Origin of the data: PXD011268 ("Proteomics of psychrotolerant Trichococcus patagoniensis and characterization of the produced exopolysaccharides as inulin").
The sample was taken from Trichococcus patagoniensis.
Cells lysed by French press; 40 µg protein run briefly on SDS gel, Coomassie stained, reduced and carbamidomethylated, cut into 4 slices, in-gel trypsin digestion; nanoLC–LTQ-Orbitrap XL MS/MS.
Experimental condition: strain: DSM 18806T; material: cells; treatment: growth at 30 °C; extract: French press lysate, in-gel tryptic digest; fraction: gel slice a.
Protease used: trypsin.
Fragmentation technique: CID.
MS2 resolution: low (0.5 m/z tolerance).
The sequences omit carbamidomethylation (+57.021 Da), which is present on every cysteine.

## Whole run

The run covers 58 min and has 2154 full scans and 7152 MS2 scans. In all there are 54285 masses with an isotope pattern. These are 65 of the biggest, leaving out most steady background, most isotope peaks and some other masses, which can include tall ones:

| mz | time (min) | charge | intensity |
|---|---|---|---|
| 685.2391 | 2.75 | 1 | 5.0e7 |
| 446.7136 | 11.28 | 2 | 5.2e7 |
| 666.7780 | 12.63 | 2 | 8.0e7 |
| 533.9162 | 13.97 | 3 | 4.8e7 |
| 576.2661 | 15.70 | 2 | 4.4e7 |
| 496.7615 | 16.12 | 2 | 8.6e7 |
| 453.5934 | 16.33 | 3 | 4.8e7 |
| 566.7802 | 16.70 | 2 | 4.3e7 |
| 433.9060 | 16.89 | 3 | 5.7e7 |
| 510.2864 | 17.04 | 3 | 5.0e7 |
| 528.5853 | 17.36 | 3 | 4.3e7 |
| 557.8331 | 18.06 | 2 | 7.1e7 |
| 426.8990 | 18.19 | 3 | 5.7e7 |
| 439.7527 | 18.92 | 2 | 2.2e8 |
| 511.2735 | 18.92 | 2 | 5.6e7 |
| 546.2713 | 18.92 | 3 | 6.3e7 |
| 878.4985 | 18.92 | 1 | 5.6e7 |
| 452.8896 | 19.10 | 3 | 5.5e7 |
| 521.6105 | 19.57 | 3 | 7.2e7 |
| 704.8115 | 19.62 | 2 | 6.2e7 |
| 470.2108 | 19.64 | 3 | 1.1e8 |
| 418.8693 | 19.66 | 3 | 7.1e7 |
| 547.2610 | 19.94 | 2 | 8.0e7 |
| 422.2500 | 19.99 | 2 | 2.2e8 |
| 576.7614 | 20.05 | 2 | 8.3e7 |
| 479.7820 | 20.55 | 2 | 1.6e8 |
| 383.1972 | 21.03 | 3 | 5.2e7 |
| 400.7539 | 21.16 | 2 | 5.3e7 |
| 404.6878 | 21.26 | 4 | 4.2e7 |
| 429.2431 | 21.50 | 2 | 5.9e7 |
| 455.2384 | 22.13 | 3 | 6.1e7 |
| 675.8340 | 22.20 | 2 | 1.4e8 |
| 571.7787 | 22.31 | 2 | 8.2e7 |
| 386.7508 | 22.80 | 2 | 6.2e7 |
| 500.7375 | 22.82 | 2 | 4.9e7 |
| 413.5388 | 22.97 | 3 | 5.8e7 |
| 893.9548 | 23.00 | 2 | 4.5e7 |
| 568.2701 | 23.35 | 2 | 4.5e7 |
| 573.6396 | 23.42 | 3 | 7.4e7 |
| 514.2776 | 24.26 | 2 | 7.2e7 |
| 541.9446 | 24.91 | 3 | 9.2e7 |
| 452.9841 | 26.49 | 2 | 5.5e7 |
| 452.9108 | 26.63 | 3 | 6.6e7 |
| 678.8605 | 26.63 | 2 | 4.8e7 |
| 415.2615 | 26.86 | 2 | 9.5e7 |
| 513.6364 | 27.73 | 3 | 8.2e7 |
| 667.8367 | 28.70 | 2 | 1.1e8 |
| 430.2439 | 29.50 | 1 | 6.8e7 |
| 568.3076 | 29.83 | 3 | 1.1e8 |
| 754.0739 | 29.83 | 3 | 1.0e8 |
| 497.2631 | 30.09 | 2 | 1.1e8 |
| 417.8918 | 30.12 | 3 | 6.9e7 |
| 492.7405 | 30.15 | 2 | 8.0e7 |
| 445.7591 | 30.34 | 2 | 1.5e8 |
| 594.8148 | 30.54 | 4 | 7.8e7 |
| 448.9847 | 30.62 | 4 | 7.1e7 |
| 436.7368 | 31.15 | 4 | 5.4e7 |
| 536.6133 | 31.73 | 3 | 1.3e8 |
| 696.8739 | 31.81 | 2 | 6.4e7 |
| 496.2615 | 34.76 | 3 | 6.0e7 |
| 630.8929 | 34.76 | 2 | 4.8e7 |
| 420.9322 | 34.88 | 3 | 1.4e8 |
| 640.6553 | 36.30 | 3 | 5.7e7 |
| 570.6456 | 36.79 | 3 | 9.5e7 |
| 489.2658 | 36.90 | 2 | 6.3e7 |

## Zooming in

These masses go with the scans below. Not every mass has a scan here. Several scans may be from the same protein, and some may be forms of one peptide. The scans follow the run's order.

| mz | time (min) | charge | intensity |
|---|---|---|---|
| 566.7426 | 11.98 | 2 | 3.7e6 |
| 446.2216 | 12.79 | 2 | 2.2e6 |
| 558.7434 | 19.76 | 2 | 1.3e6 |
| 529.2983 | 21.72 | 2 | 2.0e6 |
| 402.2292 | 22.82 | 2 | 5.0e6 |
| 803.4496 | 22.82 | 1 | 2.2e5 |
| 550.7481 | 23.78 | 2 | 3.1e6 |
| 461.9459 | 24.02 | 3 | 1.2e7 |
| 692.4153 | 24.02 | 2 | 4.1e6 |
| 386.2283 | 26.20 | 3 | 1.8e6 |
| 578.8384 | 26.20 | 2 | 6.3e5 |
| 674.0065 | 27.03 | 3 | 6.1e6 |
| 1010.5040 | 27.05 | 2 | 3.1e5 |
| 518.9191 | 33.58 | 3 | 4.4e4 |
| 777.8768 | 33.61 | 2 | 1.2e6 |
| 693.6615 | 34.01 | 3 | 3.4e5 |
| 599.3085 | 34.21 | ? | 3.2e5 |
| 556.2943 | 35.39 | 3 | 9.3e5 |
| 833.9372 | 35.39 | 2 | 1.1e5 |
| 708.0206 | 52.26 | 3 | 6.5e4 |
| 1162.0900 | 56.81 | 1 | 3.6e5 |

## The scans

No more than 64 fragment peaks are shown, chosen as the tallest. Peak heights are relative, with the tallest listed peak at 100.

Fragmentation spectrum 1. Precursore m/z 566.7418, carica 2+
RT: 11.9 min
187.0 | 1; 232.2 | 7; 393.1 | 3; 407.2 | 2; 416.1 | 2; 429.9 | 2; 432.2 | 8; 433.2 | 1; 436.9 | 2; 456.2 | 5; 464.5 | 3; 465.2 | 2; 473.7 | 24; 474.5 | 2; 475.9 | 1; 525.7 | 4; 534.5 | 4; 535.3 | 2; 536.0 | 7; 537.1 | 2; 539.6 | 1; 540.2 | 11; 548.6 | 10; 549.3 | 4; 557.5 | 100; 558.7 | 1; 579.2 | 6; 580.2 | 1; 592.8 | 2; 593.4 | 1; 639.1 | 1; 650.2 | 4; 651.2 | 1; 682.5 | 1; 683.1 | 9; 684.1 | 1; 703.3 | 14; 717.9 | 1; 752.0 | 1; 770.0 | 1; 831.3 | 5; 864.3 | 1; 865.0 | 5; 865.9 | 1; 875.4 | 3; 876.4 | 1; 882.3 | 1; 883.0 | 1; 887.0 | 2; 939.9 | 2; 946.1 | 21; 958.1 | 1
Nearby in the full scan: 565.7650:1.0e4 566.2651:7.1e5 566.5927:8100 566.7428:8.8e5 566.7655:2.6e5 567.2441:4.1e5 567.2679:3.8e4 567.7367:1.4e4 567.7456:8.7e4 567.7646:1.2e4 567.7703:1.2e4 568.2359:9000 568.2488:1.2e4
Fragment annotation: 393.1 is y3; 540.2 is y4; 703.3 is y5; 831.3 is y6; 946.1 is y7; 473.7 is y7++; 557.5 is parent-H2O++
Best hit: SVDQYM[Oxidation]M[Oxidation]AR
Chance of being right: 0.99
Protein: Isoleucine--tRNA ligase (ileS, A0A2T5IR36)

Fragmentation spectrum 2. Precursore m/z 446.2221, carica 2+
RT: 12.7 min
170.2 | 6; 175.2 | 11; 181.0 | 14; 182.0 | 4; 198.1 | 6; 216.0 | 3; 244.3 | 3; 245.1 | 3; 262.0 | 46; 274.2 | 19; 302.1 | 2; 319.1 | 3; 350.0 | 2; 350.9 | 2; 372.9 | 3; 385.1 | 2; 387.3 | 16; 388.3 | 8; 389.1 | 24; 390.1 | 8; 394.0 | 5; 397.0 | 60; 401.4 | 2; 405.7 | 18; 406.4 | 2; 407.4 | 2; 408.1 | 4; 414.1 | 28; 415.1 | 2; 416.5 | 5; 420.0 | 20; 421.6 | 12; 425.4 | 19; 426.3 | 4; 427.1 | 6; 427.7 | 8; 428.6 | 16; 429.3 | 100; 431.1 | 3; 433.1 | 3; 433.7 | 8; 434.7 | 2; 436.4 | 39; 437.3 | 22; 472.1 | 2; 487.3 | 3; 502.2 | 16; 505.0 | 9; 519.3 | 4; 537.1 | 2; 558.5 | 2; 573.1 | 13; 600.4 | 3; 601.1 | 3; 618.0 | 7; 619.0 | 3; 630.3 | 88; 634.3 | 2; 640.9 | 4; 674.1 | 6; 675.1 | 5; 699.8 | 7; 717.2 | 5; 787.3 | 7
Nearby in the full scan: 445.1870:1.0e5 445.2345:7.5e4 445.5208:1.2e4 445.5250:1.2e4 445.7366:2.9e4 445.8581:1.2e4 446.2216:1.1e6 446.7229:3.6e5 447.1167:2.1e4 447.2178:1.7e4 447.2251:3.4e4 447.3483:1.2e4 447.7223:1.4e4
Fragment annotation: 175.2 is y1; 274.2 is y2; 387.3 is y3; 502.2 is y4; 573.1 is y5; 630.3 is y6; 389.1 is y7++; 262.0 is b2; 319.1 is b3; 505.0 is b5; 717.2 is b7; 245.1 is b2-NH3; 302.1 is b3-NH3
Best hit: NM[Oxidation]GADIVR
Chance of being right: 0.99
Protein: Isoleucine--tRNA ligase (ileS, A0A2T5IR36)

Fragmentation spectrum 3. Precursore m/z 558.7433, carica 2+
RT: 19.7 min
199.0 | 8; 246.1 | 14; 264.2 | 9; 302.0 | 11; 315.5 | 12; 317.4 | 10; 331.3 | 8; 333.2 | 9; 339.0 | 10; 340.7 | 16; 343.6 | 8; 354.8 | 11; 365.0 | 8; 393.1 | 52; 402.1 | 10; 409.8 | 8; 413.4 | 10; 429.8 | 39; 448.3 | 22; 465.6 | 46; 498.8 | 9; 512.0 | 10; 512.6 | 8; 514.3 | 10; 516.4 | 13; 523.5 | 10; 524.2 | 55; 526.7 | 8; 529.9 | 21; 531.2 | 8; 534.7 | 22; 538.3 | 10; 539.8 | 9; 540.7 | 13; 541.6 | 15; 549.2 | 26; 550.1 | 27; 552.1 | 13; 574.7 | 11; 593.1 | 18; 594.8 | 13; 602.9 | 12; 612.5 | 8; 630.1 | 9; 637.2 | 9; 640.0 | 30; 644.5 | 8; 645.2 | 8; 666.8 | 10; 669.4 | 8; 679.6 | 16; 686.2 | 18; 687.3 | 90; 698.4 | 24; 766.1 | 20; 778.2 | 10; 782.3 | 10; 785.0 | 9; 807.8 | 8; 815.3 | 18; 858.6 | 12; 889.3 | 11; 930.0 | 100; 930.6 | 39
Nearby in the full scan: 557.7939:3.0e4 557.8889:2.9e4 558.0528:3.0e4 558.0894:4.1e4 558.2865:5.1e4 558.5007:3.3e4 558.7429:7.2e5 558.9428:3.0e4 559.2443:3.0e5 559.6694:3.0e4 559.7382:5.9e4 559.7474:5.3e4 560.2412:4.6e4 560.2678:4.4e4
Against scan 1, this peptide measures about 16.00 Da lighter. Shared peaks include that scan's y3. Moved by the same mass, divided by the ion's charge: scan 1's y4 to 524.2, y5 to 687.3, y6 to 815.3, y7 to 930.0, y7++ to 465.6.
Fragment annotation: 246.1 is y2; 393.1 is y3; 524.2 is y4; 687.3 is y5; 815.3 is y6; 930.0 is y7; 465.6 is y7++; 302.0 is b3; 593.1 is b5; 669.4 is y5-H2O
Best hit: SVDQYMM[Oxidation]AR
Chance of being right: 0.95
Competing matches: SVDQYM[Oxidation]MAR (confidence 0.05)
Same sequence; the site is what is uncertain.
Protein: Isoleucine--tRNA ligase (ileS, A0A2T5IR36)

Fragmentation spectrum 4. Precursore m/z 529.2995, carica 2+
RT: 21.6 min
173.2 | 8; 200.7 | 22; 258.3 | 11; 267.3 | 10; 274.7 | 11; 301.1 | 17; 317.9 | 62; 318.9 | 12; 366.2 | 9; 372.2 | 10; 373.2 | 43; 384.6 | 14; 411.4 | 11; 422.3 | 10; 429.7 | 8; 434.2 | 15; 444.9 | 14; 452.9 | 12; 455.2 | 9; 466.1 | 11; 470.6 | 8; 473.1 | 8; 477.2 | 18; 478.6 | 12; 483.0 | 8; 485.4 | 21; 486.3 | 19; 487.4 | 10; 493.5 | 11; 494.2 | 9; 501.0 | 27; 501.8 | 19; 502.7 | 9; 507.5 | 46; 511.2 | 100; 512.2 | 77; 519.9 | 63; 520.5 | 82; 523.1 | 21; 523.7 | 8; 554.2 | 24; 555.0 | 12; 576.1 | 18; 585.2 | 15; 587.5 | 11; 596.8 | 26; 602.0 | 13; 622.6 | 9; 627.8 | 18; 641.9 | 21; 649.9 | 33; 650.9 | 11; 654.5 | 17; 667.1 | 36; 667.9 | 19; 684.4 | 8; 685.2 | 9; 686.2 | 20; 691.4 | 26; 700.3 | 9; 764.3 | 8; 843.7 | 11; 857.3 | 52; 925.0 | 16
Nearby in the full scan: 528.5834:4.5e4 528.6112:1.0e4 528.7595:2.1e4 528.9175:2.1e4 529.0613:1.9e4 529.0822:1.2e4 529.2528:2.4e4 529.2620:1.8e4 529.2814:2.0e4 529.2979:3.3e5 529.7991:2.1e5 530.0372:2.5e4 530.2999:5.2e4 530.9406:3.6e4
Fragment annotation: 373.2 is y3; 585.2 is y5; 686.2 is y6; 857.3 is y8; 372.2 is b4; 473.1 is b5; 685.2 is b7; 554.2 is b6-H2O; 764.3 is b8-H2O; 173.2 is a2; 520.5 is parent-H2O++; 555.0 is b6-H2O isotope
Best hit: SLGNTVLPEK
Chance of being right: 0.99
Protein: Isoleucine--tRNA ligase (ileS, A0A2T5IR36)

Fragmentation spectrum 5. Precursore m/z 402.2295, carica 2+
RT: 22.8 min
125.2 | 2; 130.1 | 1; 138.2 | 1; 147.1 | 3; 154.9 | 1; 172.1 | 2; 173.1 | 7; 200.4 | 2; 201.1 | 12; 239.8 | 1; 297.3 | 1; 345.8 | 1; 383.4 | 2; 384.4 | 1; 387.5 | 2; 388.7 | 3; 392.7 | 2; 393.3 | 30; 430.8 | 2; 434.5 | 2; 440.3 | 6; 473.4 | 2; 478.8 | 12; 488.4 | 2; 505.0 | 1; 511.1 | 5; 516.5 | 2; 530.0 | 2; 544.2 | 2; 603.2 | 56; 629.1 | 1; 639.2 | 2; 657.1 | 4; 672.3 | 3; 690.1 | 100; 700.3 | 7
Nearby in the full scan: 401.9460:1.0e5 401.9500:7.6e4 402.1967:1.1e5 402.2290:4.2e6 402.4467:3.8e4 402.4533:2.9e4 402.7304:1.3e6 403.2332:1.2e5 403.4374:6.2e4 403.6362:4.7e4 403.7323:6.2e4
Fragment annotation: 147.1 is y1; 488.4 is y4; 603.2 is y5; 690.1 is y6; 201.1 is b2; 544.2 is b5; 657.1 is b6; 672.3 is y6-H2O; 173.1 is a2; 393.3 is parent-H2O++
Best hit: ISDDILK
Chance of being right: 0.99
Protein: Isoleucine--tRNA ligase (ileS, A0A2T5IR36)

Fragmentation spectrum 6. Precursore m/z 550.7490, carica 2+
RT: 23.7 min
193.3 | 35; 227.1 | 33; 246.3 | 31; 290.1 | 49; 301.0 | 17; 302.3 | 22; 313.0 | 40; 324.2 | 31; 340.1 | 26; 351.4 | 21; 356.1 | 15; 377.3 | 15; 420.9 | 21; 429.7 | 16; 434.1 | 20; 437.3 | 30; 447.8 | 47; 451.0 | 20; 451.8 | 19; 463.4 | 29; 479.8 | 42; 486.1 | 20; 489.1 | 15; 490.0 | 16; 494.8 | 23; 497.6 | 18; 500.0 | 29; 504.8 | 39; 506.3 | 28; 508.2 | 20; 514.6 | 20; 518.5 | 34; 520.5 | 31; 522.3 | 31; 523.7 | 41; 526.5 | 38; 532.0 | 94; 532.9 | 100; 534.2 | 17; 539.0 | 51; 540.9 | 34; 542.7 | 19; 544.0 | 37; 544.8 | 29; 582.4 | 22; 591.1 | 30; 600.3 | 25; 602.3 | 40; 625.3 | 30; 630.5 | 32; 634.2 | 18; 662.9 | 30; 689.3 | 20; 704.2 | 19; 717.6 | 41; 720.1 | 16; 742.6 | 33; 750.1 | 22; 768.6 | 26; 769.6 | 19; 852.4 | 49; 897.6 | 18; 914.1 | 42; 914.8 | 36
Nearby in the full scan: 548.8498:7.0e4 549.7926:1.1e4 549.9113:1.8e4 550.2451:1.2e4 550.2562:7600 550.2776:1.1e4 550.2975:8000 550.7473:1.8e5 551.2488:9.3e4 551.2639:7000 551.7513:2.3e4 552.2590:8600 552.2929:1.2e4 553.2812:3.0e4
Against scan 3, this peptide measures about 15.99 Da lighter. Shared peaks include that scan's b3 and y2. Moved by the same mass: that scan's y3 to 377.3, y4 to 508.2, y7 to 914.1.
Fragment annotation: 246.3 is y2; 377.3 is y3; 508.2 is y4; 914.1 is y7; 302.3 is b3
Best hit: SVDQYMMAR
Chance of being right: 0.90
Protein: Isoleucine--tRNA ligase (ileS, A0A2T5IR36)

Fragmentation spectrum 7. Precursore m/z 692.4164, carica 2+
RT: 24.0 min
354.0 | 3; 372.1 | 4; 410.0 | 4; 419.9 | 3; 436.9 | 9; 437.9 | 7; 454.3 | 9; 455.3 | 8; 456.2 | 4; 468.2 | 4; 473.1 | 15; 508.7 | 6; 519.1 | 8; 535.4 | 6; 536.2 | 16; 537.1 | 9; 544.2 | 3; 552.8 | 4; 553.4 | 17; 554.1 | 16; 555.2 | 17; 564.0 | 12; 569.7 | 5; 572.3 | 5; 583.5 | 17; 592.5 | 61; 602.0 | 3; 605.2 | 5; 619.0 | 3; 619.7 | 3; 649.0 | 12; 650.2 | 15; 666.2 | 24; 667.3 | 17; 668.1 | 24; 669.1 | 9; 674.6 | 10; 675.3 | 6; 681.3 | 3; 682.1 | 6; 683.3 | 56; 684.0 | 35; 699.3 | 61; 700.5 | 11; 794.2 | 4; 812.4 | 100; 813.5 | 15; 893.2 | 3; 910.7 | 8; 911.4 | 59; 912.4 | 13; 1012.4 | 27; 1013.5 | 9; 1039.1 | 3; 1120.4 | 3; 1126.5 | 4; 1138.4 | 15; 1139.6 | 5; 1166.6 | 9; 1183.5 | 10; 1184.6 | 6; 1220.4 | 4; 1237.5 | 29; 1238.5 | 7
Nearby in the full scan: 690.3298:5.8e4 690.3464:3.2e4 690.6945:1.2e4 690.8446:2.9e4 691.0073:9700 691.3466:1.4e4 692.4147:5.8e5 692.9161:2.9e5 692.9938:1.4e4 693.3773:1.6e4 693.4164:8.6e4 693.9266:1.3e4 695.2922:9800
Relative to scan 4, the neutral mass is about 326.23 Da heavier. The peaks in common include that scan's b4. Shifted by that mass: that scan's y3 to 699.3 (y6 here), y5 to 911.4 (y8 here), y6 to 1012.4 (y9 here), y8 to 1183.5 (y11 here).
Fragment annotation: 699.3 is y6; 812.4 is y7; 911.4 is y8; 1012.4 is y9; 1126.5 is y10; 1183.5 is y11; 592.5 is y11++; 649.0 is y12++; 372.1 is b4; 1138.4 is b11; 1237.5 is b12; 681.3 is y6-H2O; 1166.6 is y11-NH3; 354.0 is b4-H2O; 554.1 is b6-H2O; 555.2 is b6-NH3; 668.1 is b7-NH3; 893.2 is b9-H2O; 1120.4 is b11-H2O; 544.2 is a6; 473.1 is b5 or y4; 683.3 is parent-H2O++; 669.1 is b7-NH3 isotope; 700.5 is y6 isotope; 813.5 is y7 isotope; 912.4 is y8 isotope; 1013.5 is y9 isotope; 1139.6 is b11 isotope; 1184.6 is y11 isotope; 1238.5 is b12 isotope
Best hit: SLGNTVLPEKVVK
Chance of being right: 0.99
Protein: Isoleucine--tRNA ligase (ileS, A0A2T5IR36)

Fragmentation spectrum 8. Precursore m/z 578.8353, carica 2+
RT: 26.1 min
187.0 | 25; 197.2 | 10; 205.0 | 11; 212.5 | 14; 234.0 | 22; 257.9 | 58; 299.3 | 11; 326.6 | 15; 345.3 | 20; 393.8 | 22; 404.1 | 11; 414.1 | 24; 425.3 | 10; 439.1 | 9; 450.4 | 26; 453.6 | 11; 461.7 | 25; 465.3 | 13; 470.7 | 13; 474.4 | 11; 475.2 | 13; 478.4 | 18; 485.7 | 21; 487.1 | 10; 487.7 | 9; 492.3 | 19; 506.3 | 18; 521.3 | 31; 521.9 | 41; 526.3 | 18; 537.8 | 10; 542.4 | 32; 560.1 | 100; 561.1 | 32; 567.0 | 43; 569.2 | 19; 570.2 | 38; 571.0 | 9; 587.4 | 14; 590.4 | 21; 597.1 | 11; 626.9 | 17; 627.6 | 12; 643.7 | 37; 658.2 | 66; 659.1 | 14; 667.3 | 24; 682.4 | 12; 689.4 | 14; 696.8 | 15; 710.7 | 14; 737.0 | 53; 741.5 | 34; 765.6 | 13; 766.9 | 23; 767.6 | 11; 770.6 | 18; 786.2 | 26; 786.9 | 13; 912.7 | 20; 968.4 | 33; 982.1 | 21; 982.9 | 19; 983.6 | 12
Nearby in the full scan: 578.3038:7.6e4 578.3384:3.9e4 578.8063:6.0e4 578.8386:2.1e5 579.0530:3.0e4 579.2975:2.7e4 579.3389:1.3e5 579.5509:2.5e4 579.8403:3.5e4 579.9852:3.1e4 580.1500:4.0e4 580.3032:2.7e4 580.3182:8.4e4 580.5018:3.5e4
Fragment annotation: 658.2 is y6; 786.2 is y7; 393.8 is y7++; 450.4 is y8++; 485.7 is y9++; 521.3 is y10++; 187.0 is b2; 257.9 is b3; 659.1 is y6 isotope
Best hit: DAALKALEVAR
Chance of being right: 0.99
Protein: Isoleucine--tRNA ligase (ileS, A0A2T5IR36)

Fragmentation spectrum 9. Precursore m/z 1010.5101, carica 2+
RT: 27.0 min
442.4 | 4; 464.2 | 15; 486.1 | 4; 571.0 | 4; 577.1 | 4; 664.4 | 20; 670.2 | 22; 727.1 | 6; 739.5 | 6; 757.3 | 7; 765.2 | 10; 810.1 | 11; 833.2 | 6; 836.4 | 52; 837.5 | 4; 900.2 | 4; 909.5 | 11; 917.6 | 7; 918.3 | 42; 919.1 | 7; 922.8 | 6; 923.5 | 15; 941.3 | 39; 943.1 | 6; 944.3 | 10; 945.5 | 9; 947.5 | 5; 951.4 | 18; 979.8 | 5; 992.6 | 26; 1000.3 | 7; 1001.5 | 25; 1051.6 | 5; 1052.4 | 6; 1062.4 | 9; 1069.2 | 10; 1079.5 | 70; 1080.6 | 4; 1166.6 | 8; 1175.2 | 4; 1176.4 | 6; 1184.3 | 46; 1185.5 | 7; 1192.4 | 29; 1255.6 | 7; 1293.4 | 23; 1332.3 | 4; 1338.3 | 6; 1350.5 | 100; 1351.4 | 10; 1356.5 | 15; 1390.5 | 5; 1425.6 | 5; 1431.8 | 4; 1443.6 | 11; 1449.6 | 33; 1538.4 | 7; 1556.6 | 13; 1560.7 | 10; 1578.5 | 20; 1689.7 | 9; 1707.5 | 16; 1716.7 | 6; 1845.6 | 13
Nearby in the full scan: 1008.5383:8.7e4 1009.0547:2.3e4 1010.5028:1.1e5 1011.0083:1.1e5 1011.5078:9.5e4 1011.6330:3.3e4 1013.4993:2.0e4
Fragment annotation: 464.2 is y3; 577.1 is y4; 664.4 is y5; 765.2 is y6; 836.4 is y7; 951.4 is y8; 1079.5 is y9; 1192.4 is y10; 1293.4 is y11; 1350.5 is y12; 1449.6 is y13; 1578.5 is y14; 1707.5 is y15; 918.3 is y16++; 571.0 is b5; 670.2 is b6; 727.1 is b7; 941.3 is b9; 1069.2 is b10; 1184.3 is b11; 1255.6 is b12; 1356.5 is b13; 1443.6 is b14; 1556.6 is b15; 1716.7 is b16; 1845.6 is b17; 1689.7 is y15-H2O; 909.5 is y16-H2O++; 810.1 is b8-H2O; 1051.6 is b10-H2O; 1052.4 is b10-NH3; 1425.6 is b14-H2O; 1538.4 is b15-H2O; 923.5 is b17++ or b9-H2O; 1001.5 is parent-H2O++; 837.5 is y7 isotope; 1080.6 is y9 isotope; 1351.4 is y12 isotope
Best hit: AIKEEVGTIQDATSLCER
Chance of being right: 0.99
Protein: Isoleucine--tRNA ligase (ileS, A0A2T5IR36)

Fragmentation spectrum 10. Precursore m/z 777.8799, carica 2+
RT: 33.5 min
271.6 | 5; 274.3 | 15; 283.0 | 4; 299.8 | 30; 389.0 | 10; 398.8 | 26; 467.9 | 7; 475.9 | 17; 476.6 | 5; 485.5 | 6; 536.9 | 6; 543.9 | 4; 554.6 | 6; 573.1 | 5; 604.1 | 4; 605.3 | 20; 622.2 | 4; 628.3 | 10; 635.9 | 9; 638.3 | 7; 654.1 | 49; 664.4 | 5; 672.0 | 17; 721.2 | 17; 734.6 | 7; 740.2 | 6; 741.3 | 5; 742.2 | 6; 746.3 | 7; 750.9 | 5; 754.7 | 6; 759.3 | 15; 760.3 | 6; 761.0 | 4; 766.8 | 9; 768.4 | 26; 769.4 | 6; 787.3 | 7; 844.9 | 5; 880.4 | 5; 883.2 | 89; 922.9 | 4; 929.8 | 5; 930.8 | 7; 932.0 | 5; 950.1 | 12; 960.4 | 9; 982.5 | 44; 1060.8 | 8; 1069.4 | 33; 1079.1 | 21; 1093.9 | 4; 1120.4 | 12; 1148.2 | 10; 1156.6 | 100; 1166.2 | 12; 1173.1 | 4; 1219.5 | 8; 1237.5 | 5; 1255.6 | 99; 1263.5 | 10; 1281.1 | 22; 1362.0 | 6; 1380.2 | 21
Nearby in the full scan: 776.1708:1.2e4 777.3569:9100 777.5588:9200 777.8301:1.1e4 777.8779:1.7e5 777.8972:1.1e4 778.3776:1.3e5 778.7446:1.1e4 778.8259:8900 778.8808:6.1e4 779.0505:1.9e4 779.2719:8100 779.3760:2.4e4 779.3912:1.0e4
Fragment annotation: 389.0 is y3; 475.9 is y4; 605.3 is y5; 883.2 is y7; 982.5 is y8; 1069.4 is y9; 1156.6 is y10; 1255.6 is y11; 628.3 is y11++; 721.2 is y12++; 299.8 is b2; 398.8 is b3; 573.1 is b5; 672.0 is b6; 787.3 is b7; 950.1 is b8; 1079.1 is b9; 1166.2 is b10; 1281.1 is b11; 1380.2 is b12; 467.9 is b4-H2O; 654.1 is b6-H2O; 1148.2 is b10-H2O; 1263.5 is b11-H2O
Best hit: LWVSSVDYESDVR
Chance of being right: 0.99
Protein: Isoleucine--tRNA ligase (ileS, A0A2T5IR36)

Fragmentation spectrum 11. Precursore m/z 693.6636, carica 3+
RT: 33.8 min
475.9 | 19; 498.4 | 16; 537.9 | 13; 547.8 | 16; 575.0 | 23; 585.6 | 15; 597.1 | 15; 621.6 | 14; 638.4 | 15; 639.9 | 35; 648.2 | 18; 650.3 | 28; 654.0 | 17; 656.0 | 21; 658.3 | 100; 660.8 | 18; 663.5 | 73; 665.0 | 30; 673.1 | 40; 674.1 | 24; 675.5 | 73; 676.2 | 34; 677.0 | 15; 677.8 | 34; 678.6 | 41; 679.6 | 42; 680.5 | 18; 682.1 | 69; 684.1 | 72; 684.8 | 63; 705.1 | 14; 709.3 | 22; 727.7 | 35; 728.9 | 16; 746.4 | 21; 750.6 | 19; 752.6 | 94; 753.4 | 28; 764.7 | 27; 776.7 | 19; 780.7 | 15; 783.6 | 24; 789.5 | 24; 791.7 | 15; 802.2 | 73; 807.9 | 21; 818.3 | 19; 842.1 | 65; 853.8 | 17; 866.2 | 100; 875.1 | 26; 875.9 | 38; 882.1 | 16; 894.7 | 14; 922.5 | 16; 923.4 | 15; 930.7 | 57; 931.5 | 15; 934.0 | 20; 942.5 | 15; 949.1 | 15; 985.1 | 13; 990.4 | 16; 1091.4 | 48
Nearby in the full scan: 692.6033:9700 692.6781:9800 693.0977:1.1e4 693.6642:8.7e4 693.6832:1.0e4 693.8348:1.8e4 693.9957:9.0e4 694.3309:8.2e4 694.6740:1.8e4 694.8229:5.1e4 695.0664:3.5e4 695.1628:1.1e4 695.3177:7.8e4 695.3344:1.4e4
Fragment annotation: 547.8 is b9++; 660.8 is b11++
Best hit: CADIVRSEYPEALVQEEA
Chance of being right: 0.90
Protein: Isoleucine--tRNA ligase (ileS, A0A2T5IR36)

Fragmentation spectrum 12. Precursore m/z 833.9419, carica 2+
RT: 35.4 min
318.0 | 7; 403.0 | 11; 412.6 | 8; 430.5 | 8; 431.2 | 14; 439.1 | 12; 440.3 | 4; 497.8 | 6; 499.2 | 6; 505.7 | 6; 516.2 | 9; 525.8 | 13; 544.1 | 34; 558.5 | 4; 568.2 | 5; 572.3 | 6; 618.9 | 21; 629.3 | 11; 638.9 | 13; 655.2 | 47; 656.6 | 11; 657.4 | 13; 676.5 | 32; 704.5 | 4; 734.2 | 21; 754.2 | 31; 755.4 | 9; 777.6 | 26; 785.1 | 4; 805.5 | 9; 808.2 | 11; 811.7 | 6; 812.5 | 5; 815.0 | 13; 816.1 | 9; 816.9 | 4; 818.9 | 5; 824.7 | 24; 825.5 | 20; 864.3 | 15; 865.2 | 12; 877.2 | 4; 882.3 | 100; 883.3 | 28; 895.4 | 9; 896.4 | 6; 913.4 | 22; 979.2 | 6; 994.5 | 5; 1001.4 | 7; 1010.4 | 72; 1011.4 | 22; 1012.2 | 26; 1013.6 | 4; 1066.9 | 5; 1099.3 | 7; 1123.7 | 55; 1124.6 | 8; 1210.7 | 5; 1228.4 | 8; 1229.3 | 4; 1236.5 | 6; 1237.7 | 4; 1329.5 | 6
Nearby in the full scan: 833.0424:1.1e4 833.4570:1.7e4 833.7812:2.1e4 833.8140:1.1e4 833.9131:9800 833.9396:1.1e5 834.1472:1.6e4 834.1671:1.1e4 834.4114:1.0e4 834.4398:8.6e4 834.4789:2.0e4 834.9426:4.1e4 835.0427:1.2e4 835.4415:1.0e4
Compared with scan 5, the neutral mass is about 863.42 Da heavier. Shared peaks include that scan's b5 and b6. Moved by the same mass: scan 5's y1 to 1010.4 (y8 here).
Fragment annotation: 439.1 is y3; 568.2 is y4; 655.2 is y5; 754.2 is y6; 882.3 is y7; 1010.4 is y8; 505.7 is y8++; 1123.7 is y9; 1236.5 is y10; 618.9 is y10++; 676.5 is y11++; 734.2 is y12++; 777.6 is y13++; 431.2 is b4; 544.1 is b5; 657.4 is b6; 913.4 is b8; 1228.4 is b11; 1329.5 is b12; 864.3 is y7-H2O; 895.4 is b8-H2O; 994.5 is b9-H2O; 516.2 is a5; 629.3 is a6; 824.7 is parent-H2O++; 440.3 is y3 isotope; 755.4 is y6 isotope; 883.3 is y7 isotope; 1011.4 is y8 isotope; 1124.6 is y9 isotope; 1229.3 is b11 isotope
Best hit: ISDDILKQVSETYR
Chance of being right: 0.99
Protein: Isoleucine--tRNA ligase (ileS, A0A2T5IR36)

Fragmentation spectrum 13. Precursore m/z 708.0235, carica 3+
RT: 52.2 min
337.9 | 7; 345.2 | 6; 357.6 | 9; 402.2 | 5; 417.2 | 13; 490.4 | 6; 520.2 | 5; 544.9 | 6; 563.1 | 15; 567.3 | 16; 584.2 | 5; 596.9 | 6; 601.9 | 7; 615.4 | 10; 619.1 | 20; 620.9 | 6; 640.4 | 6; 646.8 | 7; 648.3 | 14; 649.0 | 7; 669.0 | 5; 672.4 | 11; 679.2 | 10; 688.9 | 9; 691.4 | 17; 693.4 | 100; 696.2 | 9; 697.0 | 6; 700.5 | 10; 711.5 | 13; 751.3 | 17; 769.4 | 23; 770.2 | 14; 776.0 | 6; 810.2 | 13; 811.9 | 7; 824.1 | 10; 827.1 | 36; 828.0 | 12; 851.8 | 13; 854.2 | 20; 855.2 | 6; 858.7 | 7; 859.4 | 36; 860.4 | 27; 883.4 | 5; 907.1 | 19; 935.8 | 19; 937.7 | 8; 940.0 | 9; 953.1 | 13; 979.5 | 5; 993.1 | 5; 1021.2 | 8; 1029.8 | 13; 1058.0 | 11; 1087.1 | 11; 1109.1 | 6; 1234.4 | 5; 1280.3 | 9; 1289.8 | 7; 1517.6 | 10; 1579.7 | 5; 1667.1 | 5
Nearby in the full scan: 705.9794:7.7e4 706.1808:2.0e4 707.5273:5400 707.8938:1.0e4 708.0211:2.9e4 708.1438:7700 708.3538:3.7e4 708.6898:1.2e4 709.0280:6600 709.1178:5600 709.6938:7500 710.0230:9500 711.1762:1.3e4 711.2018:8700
Fragment annotation: 648.3 is y11++; 769.4 is y13++; 827.1 is y14++; 883.4 is y15++; 940.0 is y16++; 567.3 is b5-H2O; 1579.7 is b13-H2O; 979.5 is b17-H2O++; 696.2 is b6-H2O or y12-H2O++
Best hit: QDILDEIENVEWLHPSGK
Chance of being right: 0.90
Protein: Isoleucine--tRNA ligase (ileS, A0A2T5IR36)

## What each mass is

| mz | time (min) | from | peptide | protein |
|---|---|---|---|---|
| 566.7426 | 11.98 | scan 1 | SVDQYM[Oxidation]M[Oxidation]AR | ileS |
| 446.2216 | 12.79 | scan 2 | NM[Oxidation]GADIVR | ileS |
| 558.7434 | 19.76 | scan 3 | SVDQYMM[Oxidation]AR (site uncertain) | ileS |
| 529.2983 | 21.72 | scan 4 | SLGNTVLPEK | ileS |
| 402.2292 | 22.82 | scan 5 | ISDDILK | ileS |
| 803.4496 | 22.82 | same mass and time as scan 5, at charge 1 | ISDDILK | ileS |
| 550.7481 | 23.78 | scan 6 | SVDQYMMAR | ileS |
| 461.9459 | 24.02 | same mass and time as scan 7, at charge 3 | SLGNTVLPEKVVK | ileS |
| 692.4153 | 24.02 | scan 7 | SLGNTVLPEKVVK | ileS |
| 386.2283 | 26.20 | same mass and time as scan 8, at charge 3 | DAALKALEVAR | ileS |
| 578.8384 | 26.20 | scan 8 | DAALKALEVAR | ileS |
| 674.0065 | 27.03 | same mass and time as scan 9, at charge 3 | AIKEEVGTIQDATSLCER | ileS |
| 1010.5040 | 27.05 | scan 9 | AIKEEVGTIQDATSLCER | ileS |
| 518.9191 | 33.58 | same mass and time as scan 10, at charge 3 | LWVSSVDYESDVR | ileS |
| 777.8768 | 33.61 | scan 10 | LWVSSVDYESDVR | ileS |
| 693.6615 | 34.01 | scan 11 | CADIVRSEYPEALVQEEA | ileS |
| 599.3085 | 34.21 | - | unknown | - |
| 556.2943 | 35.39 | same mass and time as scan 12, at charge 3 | ISDDILKQVSETYR | ileS |
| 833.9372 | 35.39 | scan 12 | ISDDILKQVSETYR | ileS |
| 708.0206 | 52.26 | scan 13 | QDILDEIENVEWLHPSGK | ileS |
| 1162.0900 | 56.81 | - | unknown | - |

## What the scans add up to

- Scans 1, 2, 3, 4, 5, 6, 7, 8, 9, 10, 11, 12 and 13: 11 peptides of Isoleucine--tRNA ligase (ileS, A0A2T5IR36). These scans cover residues 419-436, 597-644, 674-682, 805-815 and 891-926 of its 926 residues.